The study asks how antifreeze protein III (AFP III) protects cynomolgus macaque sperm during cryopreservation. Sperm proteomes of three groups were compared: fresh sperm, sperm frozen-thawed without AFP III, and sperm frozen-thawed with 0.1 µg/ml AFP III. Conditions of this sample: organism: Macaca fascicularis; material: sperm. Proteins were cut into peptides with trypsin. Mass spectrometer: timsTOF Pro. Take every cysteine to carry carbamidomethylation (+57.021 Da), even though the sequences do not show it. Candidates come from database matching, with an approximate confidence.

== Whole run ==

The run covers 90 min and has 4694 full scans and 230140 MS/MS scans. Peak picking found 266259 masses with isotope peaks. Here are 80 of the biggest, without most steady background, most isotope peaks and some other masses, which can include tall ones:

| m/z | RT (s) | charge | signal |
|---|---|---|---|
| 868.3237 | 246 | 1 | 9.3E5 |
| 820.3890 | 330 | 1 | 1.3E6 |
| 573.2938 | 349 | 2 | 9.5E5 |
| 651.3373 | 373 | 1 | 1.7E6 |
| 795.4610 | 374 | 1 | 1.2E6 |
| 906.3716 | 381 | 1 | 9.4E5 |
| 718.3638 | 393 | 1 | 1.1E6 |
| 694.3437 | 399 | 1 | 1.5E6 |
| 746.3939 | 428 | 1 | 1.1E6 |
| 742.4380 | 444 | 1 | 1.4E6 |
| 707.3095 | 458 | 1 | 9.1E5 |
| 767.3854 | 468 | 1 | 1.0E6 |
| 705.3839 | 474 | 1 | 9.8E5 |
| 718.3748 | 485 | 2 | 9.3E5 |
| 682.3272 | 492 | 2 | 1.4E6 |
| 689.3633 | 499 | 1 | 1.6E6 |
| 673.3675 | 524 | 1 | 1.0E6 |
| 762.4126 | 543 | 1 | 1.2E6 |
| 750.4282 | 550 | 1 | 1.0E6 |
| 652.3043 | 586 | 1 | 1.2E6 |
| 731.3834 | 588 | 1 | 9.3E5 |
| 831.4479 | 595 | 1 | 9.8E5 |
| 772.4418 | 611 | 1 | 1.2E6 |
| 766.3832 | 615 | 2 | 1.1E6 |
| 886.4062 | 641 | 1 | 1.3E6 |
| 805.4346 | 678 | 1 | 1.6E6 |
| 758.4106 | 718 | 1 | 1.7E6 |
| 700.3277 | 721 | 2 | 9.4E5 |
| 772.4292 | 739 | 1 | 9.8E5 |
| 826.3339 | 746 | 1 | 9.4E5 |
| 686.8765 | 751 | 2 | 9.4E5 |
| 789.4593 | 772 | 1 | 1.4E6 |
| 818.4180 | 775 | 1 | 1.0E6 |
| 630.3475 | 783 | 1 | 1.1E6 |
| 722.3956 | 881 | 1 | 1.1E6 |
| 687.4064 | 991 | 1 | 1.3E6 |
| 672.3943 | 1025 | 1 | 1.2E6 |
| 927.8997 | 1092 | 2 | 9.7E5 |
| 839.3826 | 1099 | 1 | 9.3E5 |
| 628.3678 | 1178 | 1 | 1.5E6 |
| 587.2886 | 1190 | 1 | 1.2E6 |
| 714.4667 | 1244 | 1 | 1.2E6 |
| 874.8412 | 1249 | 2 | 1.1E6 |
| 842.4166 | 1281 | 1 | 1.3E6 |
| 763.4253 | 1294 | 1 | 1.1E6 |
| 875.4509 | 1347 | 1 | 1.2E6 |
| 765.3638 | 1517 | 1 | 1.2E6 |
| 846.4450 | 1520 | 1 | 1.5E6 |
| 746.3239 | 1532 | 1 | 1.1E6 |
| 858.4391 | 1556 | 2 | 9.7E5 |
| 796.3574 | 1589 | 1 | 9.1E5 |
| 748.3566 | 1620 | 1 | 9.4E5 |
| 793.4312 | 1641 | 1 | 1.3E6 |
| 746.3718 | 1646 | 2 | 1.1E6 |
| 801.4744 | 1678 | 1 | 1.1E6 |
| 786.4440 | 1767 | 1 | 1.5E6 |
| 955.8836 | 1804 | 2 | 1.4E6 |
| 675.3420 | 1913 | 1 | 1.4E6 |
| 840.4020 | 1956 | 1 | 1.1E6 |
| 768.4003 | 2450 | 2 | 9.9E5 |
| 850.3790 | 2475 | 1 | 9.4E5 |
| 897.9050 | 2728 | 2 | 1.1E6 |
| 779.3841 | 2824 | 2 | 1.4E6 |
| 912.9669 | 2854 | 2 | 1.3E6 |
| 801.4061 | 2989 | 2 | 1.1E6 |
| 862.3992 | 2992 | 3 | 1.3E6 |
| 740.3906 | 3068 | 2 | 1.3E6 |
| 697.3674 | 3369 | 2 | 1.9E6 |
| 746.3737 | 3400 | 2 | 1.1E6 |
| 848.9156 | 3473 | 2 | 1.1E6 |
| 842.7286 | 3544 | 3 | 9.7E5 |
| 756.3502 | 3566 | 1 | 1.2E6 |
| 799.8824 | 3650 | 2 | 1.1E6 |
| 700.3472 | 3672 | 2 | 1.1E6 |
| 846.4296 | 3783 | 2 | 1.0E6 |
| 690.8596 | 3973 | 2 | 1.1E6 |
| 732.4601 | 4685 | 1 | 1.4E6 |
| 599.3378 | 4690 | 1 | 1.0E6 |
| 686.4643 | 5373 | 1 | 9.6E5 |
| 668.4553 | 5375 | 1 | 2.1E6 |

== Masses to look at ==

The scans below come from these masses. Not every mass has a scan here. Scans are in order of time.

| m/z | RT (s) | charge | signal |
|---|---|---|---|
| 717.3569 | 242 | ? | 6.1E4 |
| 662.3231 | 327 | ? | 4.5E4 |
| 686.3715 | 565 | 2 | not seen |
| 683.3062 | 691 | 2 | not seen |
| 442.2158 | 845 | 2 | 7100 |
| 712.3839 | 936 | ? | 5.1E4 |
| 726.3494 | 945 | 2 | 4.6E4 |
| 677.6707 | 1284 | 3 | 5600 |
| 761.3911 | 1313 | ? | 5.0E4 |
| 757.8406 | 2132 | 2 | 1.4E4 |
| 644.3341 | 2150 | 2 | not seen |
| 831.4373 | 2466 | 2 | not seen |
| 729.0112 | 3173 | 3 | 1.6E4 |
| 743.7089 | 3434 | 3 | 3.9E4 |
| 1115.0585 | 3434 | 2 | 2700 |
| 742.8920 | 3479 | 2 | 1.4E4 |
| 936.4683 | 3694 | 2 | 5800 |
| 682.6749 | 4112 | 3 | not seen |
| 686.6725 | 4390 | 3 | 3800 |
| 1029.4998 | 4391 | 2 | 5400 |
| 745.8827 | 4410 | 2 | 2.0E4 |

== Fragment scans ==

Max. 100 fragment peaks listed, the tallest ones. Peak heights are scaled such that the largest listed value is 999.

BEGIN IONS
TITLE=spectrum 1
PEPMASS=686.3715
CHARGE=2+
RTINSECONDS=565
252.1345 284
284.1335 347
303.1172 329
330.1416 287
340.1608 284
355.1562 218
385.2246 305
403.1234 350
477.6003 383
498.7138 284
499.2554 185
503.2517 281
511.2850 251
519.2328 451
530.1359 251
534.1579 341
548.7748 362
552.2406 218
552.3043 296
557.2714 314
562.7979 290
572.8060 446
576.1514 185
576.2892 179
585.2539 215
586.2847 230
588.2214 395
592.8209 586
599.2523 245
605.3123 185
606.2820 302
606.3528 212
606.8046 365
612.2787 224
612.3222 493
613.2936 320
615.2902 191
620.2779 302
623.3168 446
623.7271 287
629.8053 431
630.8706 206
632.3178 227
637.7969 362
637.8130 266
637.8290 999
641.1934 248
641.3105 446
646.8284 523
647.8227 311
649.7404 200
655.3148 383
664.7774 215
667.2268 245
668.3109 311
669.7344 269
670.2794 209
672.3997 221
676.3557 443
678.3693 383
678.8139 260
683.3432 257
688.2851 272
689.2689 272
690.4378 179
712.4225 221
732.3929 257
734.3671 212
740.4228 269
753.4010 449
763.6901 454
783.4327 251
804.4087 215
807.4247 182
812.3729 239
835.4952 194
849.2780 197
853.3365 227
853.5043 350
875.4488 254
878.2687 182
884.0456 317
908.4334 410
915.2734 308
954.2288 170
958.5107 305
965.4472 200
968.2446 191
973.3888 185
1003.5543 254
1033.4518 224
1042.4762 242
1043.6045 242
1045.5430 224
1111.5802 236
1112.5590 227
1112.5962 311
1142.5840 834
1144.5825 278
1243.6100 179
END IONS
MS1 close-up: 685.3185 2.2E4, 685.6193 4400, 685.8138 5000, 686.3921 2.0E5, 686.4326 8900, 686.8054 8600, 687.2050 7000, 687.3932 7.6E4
Likeliest peptide: KTPSNLVIEENK
Probability correct: 90%
Fragment ions:
  1142.5840 y10
  519.2328 y4
  853.5043 b8
  958.5107 y8
  562.7979 y10-H2O 2+
  740.4228 b7
  1111.5802 b10
  632.3178 y5
  1045.5430 y9
  712.4225 a7
  835.4952 b8-H2O
  615.2902 y5-NH3

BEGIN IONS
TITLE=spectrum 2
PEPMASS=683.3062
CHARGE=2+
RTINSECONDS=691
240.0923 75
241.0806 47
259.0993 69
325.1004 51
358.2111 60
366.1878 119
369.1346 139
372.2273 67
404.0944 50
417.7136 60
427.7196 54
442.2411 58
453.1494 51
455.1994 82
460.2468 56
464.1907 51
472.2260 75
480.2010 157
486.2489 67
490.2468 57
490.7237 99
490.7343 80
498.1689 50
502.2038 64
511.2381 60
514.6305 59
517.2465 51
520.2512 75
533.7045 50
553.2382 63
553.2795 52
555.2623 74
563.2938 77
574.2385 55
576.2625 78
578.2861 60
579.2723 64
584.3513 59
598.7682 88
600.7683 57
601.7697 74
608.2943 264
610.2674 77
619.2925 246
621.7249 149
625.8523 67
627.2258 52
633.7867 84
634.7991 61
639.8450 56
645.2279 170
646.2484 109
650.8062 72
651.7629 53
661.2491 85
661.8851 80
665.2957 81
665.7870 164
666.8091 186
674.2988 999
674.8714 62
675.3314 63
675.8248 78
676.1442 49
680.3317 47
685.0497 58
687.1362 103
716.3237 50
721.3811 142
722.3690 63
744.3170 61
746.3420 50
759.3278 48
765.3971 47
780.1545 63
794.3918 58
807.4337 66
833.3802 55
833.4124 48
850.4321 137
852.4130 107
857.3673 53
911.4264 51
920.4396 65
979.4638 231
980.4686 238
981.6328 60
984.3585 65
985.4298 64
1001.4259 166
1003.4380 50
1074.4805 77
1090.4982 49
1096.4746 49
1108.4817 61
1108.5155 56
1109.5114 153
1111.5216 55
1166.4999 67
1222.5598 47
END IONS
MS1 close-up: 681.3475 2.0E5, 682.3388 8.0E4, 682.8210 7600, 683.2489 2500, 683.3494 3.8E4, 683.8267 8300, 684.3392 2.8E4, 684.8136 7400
Likeliest peptide: EQEEELKDMSK
Probability correct: 99%
Fragment ions:
  674.2988 prec-H2O 2+
  608.2943 y5
  980.4686 y8 M+1
  979.4638 y8
  645.2279 b5
  1001.4259 b8
  480.2010 y4
  721.3811 y6
  369.1346 b3-H2O
  850.4321 y7
  610.2674 b10 2+
  240.0923 b2-H2O
  486.2489 internal ELKD
  490.2468 y8 2+
  1108.5155 y9
  627.2258 b5-H2O
  1090.4982 y9-H2O
  833.4124 y7-NH3
  241.0806 b2-NH3

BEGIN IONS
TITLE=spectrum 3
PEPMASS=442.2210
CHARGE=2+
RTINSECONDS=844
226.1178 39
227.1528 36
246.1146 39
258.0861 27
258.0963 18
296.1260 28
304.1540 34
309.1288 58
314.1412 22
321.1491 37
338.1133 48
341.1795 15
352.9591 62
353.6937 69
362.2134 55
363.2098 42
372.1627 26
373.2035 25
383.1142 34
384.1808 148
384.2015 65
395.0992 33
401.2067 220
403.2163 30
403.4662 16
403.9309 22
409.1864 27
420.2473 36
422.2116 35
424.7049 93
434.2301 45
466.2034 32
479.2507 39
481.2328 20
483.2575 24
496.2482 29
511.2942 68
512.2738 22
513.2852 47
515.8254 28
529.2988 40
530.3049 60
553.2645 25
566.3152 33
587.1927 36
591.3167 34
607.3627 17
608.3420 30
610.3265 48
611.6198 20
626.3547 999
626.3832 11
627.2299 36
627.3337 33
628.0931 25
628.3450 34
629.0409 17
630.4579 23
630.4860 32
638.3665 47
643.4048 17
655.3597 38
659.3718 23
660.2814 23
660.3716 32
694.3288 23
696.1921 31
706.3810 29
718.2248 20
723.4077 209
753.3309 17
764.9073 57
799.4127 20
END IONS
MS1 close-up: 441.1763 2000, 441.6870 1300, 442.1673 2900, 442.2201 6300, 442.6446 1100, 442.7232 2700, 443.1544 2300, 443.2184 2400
Likeliest peptide: CPPPGSLR
Probability correct: 35%
Other possibilities: anything else (65%)
Fragment ions:
  626.3547 y6
  723.4077 y7
  353.6937 y7-NH3 2+
  511.2942 y5-H2O
  362.2134 y7 2+
  529.2988 y5
  608.3420 y6-H2O
  706.3810 y7-NH3
  258.0861 b2
  512.2738 y5-NH3

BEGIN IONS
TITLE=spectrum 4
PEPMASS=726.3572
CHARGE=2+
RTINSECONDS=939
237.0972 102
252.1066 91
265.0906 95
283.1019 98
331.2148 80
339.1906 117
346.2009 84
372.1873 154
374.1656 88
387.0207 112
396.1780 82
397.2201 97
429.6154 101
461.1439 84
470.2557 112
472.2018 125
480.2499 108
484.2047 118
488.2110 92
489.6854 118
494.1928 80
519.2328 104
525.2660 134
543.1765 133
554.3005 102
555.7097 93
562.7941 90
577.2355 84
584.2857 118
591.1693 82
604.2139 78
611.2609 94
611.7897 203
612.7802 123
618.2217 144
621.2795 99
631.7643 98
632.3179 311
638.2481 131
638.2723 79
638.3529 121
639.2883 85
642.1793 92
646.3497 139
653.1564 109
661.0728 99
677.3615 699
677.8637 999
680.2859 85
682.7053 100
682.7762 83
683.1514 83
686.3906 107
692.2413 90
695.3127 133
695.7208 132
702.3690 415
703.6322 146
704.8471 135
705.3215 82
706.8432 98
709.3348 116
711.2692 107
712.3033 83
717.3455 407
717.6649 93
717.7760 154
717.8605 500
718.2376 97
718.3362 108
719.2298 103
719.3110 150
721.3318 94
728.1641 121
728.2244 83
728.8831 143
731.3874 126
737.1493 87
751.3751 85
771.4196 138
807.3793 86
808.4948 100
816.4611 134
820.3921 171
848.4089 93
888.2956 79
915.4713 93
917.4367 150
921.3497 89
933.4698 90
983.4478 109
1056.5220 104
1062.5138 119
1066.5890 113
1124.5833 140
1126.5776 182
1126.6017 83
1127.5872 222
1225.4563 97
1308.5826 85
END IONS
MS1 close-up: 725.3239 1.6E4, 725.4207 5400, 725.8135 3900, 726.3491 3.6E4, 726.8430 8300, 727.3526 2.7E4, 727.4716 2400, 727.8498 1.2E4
Likeliest peptide: KTPS[Phospho]NLVIEENK
Probability correct: 35%
Other possibilities: anything else (65%)
Fragment ions:
  677.8637 prec-H3PO4 2+ M+1
  677.3615 prec-H3PO4 2+
  717.3455 prec-H2O 2+
  632.3179 y5
  611.7897 y10 2+
  820.3921 b7
  372.1873 y3-H2O
  1124.5833 y10-H3PO4
  731.3874 y6
  1062.5138 b9
  519.2328 y4
  721.3318 b6
  915.4713 b8-H2O
  562.7941 y10-H3PO4 2+
  933.4698 b8
  494.1928 b4

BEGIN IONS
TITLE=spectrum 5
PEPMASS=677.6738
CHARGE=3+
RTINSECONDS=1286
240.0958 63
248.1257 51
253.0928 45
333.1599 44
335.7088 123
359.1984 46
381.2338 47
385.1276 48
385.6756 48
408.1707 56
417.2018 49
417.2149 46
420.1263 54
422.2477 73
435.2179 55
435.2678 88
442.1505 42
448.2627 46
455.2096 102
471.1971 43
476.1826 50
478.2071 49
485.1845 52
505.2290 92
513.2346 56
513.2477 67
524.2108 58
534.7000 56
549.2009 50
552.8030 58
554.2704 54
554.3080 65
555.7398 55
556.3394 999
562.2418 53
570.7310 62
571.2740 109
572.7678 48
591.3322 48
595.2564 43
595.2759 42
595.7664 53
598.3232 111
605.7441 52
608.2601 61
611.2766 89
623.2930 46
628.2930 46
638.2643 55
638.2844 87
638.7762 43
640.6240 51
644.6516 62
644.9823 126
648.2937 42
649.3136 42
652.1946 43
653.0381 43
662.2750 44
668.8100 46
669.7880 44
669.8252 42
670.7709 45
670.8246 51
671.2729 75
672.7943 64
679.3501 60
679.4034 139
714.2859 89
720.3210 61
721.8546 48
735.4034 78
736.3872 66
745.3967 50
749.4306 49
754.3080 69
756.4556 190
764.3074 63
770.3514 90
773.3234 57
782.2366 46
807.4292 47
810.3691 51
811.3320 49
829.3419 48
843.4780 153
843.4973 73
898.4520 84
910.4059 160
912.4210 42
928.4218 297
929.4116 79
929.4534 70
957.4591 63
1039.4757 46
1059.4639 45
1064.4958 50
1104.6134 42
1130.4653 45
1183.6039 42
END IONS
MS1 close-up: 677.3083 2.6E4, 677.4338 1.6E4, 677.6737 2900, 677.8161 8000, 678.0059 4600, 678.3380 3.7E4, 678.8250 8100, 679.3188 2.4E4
Likeliest peptide: VPVEESETGPYSSIPSKPK
Probability correct: 90%
Fragment ions:
  556.3394 y5
  928.4218 b9
  756.4556 y7
  910.4059 b9-H2O
  644.9823 y18 3+ M+1
  455.2096 internal PVEE
  770.3514 b7
  422.2477 y8 2+
  843.4973 y8
  644.6516 y18 3+
  623.2930 b6-H2O

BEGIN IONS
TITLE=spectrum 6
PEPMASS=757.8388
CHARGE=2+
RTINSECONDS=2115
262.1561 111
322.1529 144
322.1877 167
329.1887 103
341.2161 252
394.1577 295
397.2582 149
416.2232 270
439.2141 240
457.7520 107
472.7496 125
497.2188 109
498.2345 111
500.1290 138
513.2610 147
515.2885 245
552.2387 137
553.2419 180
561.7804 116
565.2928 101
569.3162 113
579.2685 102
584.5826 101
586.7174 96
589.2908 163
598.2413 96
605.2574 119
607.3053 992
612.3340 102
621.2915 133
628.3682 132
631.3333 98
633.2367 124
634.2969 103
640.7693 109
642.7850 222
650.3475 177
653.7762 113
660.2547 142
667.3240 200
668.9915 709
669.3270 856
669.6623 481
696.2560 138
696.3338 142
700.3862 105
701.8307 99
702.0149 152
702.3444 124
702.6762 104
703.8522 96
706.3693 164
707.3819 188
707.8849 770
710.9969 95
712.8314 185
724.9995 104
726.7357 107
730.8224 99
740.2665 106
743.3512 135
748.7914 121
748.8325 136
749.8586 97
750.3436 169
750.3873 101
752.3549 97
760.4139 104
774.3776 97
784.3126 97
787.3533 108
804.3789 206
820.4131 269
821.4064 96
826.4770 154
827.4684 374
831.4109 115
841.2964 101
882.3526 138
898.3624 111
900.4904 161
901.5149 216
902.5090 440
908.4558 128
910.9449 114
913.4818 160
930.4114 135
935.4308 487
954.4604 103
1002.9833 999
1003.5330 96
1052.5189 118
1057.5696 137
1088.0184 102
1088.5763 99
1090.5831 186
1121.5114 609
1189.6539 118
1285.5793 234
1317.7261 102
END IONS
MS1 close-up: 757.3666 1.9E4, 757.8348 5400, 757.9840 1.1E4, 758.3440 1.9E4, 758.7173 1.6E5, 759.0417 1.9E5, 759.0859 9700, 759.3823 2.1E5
Likeliest peptide: TEYWDNVPAEYK
Probability correct: 99%
Fragment ions:
  607.3053 y5
  1121.5114 y9
  935.4308 y8
  394.1577 b3
  820.4131 y7
  439.2141 y3
  642.7850 y10 2+
  706.3693 y6
  589.2908 y5-H2O
  748.8325 prec-H2O 2+

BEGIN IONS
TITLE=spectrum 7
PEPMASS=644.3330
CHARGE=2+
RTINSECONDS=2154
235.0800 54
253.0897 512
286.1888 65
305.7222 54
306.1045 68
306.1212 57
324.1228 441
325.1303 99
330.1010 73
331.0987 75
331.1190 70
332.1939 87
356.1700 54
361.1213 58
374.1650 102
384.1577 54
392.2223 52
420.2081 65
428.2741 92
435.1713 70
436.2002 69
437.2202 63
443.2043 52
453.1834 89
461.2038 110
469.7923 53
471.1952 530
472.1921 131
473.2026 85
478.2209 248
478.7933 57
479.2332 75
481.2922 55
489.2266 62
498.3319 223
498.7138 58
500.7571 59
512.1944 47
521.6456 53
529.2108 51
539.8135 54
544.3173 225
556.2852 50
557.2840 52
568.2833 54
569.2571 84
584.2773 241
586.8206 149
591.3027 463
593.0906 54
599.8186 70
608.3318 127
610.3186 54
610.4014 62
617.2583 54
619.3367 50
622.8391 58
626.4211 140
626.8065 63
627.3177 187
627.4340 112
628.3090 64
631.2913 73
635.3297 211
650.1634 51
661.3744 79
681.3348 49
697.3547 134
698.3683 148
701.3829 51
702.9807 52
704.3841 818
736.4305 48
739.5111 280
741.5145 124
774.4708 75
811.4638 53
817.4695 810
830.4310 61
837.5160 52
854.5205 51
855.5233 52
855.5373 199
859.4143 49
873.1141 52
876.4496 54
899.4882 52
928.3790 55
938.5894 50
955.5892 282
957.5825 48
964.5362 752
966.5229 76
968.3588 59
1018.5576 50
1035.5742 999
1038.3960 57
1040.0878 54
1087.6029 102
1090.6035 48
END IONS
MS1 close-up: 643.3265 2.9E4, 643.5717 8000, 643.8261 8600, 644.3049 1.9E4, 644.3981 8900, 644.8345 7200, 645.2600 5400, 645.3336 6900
Likeliest peptide: DHAFLLLSSER
Probability correct: 99%
Fragment ions:
  1035.5742 y9
  704.3841 y6
  817.4695 y7
  964.5362 y8
  471.1952 b4
  253.0897 b2
  591.3027 y5
  324.1228 b3
  478.2209 y4
  584.2773 b5
  635.3297 prec-H2O 2+
  586.8206 y10 2+
  697.3547 b6
  374.1650 y3-NH3
  453.1834 b4-H2O
  332.1939 internal AFL
  306.1212 b3-H2O
  356.1700 internal HAF
  235.0800 b2-H2O
  557.2840 b10 2+
  556.2852 a5
  1018.5576 y9-NH3

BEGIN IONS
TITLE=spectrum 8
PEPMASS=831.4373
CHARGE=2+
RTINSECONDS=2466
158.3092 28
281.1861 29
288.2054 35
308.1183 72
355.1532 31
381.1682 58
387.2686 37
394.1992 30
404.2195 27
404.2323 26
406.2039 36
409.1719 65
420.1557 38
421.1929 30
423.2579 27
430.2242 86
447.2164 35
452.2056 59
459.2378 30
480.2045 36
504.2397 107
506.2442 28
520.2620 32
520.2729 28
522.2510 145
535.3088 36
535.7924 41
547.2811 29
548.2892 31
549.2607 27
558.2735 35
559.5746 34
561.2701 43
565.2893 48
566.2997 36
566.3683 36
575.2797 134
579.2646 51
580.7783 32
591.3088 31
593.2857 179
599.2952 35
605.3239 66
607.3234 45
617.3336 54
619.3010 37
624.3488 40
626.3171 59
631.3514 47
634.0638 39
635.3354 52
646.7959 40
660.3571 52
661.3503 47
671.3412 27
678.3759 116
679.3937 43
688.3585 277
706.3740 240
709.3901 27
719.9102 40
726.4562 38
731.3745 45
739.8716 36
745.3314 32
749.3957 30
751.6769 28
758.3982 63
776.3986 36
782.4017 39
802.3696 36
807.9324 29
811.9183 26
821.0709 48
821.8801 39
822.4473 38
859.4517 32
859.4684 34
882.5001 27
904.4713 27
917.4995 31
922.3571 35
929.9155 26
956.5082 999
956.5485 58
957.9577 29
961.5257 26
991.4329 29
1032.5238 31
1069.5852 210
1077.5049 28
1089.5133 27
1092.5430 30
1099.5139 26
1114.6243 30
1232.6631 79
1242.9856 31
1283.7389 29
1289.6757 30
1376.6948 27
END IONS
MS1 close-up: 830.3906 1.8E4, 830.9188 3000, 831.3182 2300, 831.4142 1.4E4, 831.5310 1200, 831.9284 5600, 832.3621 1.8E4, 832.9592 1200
Likeliest peptide: IATSGYLPTQQDVLR
Probability correct: 99%
Fragment ions:
  956.5082 y8
  688.3585 b7-H2O
  706.3740 b7
  1069.5852 y9
  593.2857 b6
  575.2797 b6-H2O
  678.3759 a7
  430.2242 b5
  1232.6631 y10
  409.1719 internal TSGY
  758.3982 y6
  822.4473 prec-H2O 2+
  387.2686 y3
  535.3088 y9 2+
  288.2054 y2
  859.4684 y7
  1032.5238 b10
  1289.6757 y11
  904.4713 b9
  1376.6948 y12

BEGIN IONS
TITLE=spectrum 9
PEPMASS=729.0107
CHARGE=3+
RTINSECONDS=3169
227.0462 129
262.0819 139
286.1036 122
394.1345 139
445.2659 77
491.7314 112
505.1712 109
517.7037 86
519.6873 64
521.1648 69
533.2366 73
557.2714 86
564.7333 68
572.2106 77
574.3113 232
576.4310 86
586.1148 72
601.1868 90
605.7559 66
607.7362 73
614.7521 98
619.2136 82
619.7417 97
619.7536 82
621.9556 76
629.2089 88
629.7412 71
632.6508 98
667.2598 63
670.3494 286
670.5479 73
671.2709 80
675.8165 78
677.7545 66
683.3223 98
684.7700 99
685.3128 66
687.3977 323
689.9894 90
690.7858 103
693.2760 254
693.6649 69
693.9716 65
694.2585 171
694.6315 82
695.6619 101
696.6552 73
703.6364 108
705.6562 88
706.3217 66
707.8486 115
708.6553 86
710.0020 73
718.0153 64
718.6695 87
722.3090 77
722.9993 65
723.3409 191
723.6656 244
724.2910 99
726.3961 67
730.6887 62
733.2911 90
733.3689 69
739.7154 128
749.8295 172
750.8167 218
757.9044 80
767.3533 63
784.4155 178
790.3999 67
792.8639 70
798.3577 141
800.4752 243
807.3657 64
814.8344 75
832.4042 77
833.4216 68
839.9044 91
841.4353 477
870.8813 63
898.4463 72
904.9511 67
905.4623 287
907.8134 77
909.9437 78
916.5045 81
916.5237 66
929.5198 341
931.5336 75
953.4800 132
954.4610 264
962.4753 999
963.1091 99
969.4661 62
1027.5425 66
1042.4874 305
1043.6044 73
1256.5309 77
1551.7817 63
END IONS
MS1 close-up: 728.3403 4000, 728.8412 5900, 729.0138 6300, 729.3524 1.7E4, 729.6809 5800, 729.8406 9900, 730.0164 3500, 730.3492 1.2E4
Likeliest peptide: TCDQNLNHCLELIEQVAK
Probability correct: 99%
Fragment ions:
  962.4753 y16 2+
  929.5198 y8
  687.3977 y6
  1042.4874 y17 2+
  670.3494 y11 2+
  693.2760 b11 2+
  800.4752 y7
  574.3113 y5
  723.3409 prec-NH3 3+
  749.8295 b12 2+
  262.0819 b2
  953.4800 y16-H2O 2+
  505.1712 b4
  684.7700 b11-NH3 2+
  601.1868 b5-H2O
  619.2136 b5
  619.7536 b10-H2O 2+
  445.2659 y4
  832.4042 y14-NH3 2+
  1256.5309 b10
  572.2106 b9 2+
  904.9511 y15 2+
  722.9993 prec-H2O 3+
  870.8813 b14 2+

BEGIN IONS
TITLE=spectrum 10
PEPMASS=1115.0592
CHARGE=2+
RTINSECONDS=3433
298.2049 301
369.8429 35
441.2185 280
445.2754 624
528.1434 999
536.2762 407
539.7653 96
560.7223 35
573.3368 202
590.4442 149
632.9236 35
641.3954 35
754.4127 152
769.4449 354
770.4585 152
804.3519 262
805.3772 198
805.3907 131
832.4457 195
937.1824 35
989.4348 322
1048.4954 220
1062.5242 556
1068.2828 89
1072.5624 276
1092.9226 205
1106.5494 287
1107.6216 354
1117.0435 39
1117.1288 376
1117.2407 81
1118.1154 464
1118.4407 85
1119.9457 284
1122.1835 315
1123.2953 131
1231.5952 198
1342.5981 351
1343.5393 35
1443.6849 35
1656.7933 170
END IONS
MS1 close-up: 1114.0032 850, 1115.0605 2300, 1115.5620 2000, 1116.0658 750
Likeliest peptide: ALLFQPVTELQGQTDFEHR
Probability correct: 90%
Fragment ions:
  445.2754 b4
  769.4449 b7
  1342.5981 y11-NH3
  989.4348 y8
  298.2049 b3
  1106.5494 prec-NH3 2+
  441.2185 y3
  804.3519 y6
  573.3368 b5
  1656.7933 y14

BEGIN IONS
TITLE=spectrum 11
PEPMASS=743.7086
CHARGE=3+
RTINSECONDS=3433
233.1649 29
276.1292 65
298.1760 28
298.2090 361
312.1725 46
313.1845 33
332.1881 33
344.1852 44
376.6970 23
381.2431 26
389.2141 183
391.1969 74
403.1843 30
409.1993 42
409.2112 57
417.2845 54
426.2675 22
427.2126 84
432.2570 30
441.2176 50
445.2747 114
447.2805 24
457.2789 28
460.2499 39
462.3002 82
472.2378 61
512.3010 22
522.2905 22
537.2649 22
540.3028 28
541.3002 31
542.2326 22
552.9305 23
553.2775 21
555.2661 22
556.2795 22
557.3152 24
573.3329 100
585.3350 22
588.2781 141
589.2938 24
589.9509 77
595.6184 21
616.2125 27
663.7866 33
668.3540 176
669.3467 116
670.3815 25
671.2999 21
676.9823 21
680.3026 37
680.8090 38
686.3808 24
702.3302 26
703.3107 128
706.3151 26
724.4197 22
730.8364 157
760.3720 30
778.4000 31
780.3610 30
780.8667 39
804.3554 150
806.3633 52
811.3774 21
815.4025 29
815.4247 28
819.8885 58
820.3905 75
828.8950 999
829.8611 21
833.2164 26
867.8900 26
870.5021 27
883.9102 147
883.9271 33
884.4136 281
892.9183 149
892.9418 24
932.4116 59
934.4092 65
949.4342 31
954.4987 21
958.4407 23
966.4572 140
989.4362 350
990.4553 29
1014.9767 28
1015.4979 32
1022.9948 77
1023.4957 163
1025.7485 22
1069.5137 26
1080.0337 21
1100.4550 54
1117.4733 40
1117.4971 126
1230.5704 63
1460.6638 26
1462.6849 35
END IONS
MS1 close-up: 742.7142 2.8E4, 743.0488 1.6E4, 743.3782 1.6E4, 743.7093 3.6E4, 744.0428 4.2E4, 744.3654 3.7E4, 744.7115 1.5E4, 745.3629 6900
Same neutral mass as scan 10, in a different charge state and at about the same time. Recurring here: that scan's b3, b4, b5, y3, y6 and y8.
Likeliest peptide: ALLFQPVTELQGQTDFEHR
Probability correct: 99%
Fragment ions:
  828.8950 y14 2+
  298.2090 b3
  989.4362 y8
  884.4136 y15-NH3 2+
  389.2141 internal LFQ
  668.3540 internal PVTELQ
  1023.4957 y17 2+ M+1
  730.8364 y12 2+
  804.3554 y6
  892.9183 y15 2+
  588.2781 y4
  966.4572 y16 2+
  703.3107 y5
  1117.4971 y9
  445.2747 b4
  573.3329 b5
  427.2126 internal PVTE
  1022.9948 y17 2+
  820.3905 y14-NH3 2+
  276.1292 internal FQ
  1230.5704 y10
  472.2378 internal TELQ
  932.4116 y7
  819.8885 y14-H2O 2+
  417.2845 a4
  1100.4550 y9-NH3
  441.2176 y3
  312.1725 y2
  780.8667 y13 2+ M+1
  680.8090 y11 2+ M+1
  680.3026 y11 2+
  883.9271 y15-H2O 2+
  780.3610 y13 2+
  870.5021 b8
  1460.6638 y12
  670.3815 b6
  671.2999 y11-H2O 2+

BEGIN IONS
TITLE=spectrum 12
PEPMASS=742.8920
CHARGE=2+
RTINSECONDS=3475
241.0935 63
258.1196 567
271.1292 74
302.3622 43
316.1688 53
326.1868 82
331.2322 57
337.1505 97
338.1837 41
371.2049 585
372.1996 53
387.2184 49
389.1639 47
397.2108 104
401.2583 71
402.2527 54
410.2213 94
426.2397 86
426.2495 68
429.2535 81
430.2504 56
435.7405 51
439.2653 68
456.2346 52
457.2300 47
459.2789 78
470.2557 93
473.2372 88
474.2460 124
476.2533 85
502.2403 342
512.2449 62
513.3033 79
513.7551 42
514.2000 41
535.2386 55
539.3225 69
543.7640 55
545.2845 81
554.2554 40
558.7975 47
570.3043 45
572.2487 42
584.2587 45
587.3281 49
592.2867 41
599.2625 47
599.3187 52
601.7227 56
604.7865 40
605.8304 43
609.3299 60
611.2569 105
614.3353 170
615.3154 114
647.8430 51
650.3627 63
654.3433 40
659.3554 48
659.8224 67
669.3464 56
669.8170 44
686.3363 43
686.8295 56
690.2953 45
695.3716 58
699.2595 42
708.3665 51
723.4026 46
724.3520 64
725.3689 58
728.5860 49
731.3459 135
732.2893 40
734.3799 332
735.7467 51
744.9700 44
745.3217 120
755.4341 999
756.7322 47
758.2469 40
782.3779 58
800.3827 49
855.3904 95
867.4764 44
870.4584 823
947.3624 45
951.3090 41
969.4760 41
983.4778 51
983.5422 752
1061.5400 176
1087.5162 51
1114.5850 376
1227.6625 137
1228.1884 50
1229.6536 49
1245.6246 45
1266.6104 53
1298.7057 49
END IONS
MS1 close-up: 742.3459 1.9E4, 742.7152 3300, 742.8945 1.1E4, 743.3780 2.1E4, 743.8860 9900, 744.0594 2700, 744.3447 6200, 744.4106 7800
Likeliest peptide: WALMIDPQAQALK
Probability correct: 99%
Fragment ions:
  755.4341 y7
  870.4584 y8
  983.5422 y9
  371.2049 b3
  258.1196 b2
  1114.5850 y10
  502.2403 b4
  734.3799 prec-NH3 2+
  614.3353 y11 2+
  1227.6625 y11
  474.2460 a4
  473.2372 internal LMID
  513.3033 y5-NH3
  609.3299 internal PQAQAL
  331.2322 y3
  316.1688 internal ALM
  435.7405 y8 2+
  1298.7057 y12
  605.8304 y11-NH3 2+

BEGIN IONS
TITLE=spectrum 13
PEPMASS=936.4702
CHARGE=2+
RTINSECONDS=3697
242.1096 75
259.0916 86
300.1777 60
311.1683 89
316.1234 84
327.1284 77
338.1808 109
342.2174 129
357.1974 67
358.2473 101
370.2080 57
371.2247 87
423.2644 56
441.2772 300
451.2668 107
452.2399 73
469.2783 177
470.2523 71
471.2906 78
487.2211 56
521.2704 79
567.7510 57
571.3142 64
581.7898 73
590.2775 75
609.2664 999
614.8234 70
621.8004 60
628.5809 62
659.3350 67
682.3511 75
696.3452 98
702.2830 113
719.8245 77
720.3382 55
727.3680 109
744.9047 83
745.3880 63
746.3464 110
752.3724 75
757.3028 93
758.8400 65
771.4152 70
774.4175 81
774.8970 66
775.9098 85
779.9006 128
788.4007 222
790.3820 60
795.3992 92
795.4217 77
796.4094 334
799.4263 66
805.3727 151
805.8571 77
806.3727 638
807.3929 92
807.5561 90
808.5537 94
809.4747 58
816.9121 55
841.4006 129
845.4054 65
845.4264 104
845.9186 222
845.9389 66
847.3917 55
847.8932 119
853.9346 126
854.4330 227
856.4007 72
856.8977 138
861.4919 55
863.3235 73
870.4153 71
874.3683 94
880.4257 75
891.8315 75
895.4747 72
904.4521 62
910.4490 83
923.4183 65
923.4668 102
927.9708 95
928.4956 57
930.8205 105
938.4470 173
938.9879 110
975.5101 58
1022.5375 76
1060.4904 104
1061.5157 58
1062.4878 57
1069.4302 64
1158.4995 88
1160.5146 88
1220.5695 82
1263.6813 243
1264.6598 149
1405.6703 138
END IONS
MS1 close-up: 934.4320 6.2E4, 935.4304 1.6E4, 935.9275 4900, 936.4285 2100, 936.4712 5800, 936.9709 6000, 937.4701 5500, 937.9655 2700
Likeliest peptide: LQGAVPFVHTNVPQSMF
Probability correct: 75%
Other possibilities: anything else (25%)
Fragment ions:
  609.2664 y5
  1263.6813 b12
  854.4330 b16 2+ M+1
  469.2783 b5
  779.9006 b15-NH3 2+
  853.9346 b16 2+
  338.1808 internal VHT
  451.2668 b5-H2O
  845.4264 b16-NH3 2+
  1060.4904 y9
  696.3452 internal PFVHTN
  927.9708 prec-NH3 2+
  807.3929 y15-NH3 2+
  311.1683 internal NVP
  744.9047 b14 2+
  923.4183 y8
  370.2080 b4

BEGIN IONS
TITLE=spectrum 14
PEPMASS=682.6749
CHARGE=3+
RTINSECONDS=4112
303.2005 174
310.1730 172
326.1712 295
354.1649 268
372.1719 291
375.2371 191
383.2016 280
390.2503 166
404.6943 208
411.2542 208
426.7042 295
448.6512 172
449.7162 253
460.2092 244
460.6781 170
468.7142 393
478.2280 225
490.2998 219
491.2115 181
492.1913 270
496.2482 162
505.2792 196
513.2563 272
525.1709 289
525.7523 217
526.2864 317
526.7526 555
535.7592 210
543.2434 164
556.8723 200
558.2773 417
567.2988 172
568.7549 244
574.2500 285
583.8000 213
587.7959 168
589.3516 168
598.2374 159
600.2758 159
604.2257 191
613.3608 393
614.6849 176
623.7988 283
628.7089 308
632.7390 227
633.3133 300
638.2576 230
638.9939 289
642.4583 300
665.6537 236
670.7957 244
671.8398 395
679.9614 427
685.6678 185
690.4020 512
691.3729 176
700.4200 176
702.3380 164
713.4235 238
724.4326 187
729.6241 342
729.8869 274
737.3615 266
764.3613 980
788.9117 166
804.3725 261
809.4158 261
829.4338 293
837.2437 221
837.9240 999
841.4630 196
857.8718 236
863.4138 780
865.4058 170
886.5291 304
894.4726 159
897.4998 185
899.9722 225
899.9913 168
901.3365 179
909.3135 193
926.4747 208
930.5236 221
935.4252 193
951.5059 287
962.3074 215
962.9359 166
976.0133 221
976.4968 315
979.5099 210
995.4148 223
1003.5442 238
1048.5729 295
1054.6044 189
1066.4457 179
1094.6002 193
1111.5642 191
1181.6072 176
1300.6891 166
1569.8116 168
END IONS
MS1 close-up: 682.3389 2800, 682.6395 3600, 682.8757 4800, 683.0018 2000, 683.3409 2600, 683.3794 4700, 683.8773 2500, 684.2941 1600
Likeliest peptide: GGSGLGYLEHVLVMEEISR
Probability correct: 90%
Fragment ions:
  837.9240 y14 2+
  764.3613 y6
  863.4138 y7
  526.7526 b11-H2O 2+
  976.4968 y8
  633.3133 y5
  574.2500 b7-H2O
  809.4158 y13 2+
  535.7592 b11 2+
  375.2371 y3
  894.4726 y15 2+

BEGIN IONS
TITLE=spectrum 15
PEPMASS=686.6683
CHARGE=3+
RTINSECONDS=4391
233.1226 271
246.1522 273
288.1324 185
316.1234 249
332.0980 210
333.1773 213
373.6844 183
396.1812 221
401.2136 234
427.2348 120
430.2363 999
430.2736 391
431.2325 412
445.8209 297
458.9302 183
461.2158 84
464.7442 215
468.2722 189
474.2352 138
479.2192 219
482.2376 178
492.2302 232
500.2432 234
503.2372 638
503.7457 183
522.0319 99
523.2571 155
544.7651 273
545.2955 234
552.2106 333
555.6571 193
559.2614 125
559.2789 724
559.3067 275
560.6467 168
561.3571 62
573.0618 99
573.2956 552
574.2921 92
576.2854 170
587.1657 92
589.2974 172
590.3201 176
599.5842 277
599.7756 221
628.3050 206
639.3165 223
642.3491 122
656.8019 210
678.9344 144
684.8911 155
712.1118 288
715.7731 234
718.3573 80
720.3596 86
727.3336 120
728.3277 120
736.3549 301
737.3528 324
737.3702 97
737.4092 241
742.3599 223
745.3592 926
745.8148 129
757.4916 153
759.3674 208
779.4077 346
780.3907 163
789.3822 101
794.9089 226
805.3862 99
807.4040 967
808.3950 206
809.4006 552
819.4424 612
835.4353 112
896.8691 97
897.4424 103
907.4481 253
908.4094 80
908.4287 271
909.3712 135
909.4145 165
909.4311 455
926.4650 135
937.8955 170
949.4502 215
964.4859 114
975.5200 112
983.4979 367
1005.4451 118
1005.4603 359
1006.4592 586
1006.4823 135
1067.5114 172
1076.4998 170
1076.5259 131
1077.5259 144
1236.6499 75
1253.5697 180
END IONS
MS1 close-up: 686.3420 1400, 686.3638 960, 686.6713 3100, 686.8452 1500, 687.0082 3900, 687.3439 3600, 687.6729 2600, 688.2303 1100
Likeliest peptide: FVPAFSGLYAPYWEPSAR
Probability correct: 90%
Fragment ions:
  430.2363 y4
  745.3592 y6
  559.2789 y5
  503.2372 y8 2+
  819.4424 b8
  573.2956 internal PAFSGL
  1005.4603 y8
  246.1522 y2
  908.4287 y7
  1077.5259 y9 M+1
  1076.5259 y9
  727.3336 y6-H2O
  728.3277 y6-NH3
  964.4859 b9-H2O
  897.4424 y16-H2O 2+

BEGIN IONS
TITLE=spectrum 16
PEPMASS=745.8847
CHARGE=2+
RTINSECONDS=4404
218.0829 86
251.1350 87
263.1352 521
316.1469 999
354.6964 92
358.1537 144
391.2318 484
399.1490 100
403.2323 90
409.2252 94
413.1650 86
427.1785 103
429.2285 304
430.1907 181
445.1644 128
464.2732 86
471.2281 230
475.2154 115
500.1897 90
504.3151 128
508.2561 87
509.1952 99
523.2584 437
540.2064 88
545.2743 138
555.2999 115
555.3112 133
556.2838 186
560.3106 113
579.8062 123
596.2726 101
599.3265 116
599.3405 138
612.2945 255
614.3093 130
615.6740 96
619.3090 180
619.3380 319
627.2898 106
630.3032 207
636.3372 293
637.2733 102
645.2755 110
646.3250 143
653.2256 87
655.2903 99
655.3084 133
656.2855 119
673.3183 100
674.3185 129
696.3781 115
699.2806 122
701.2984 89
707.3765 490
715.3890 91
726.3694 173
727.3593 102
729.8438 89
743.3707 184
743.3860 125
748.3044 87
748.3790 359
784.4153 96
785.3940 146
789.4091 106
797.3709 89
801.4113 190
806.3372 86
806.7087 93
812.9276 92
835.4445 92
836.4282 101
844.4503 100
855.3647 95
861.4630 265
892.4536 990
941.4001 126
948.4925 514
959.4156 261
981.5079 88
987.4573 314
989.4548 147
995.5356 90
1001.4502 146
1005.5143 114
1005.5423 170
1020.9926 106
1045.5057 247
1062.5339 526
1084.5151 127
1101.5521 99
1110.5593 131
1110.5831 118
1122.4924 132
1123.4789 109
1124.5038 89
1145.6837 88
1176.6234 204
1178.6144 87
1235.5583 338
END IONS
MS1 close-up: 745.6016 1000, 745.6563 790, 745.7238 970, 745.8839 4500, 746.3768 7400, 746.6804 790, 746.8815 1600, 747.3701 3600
Likeliest peptide: TDVLNSLEDLKPF
Probability correct: 99%
Fragment ions:
  316.1469 b3
  1062.5339 y9
  263.1352 y2
  948.4925 y8
  391.2318 y3
  523.2584 y9-NH3 2+
  748.3790 y6
  619.3380 y5
  987.4573 b9
  429.2285 b4
  861.4630 y7
  612.2945 b6-H2O
  1045.5057 y9-NH3
  630.3032 b6
  504.3151 y4
  743.3860 b7
  715.3890 a7

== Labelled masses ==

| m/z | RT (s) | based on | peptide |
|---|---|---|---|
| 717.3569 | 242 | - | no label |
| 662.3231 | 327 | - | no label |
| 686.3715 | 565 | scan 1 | KTPSNLVIEENK |
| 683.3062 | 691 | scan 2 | EQEEELKDMSK |
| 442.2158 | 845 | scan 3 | CPPPGSLR (only a guess) |
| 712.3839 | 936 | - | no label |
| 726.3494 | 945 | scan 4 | KTPS[Phospho]NLVIEENK (only a guess) |
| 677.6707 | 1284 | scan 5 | VPVEESETGPYSSIPSKPK |
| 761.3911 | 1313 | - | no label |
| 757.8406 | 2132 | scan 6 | TEYWDNVPAEYK |
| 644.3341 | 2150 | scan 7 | DHAFLLLSSER |
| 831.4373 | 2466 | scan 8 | IATSGYLPTQQDVLR |
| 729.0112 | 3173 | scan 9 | TCDQNLNHCLELIEQVAK |
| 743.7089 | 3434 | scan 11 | ALLFQPVTELQGQTDFEHR |
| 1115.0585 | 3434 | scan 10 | ALLFQPVTELQGQTDFEHR |
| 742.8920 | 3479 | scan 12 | WALMIDPQAQALK |
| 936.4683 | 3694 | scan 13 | LQGAVPFVHTNVPQSMF (uncertain) |
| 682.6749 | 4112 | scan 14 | GGSGLGYLEHVLVMEEISR |
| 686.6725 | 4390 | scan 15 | FVPAFSGLYAPYWEPSAR |
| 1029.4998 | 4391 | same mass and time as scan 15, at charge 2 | FVPAFSGLYAPYWEPSAR |
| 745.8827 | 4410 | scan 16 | TDVLNSLEDLKPF |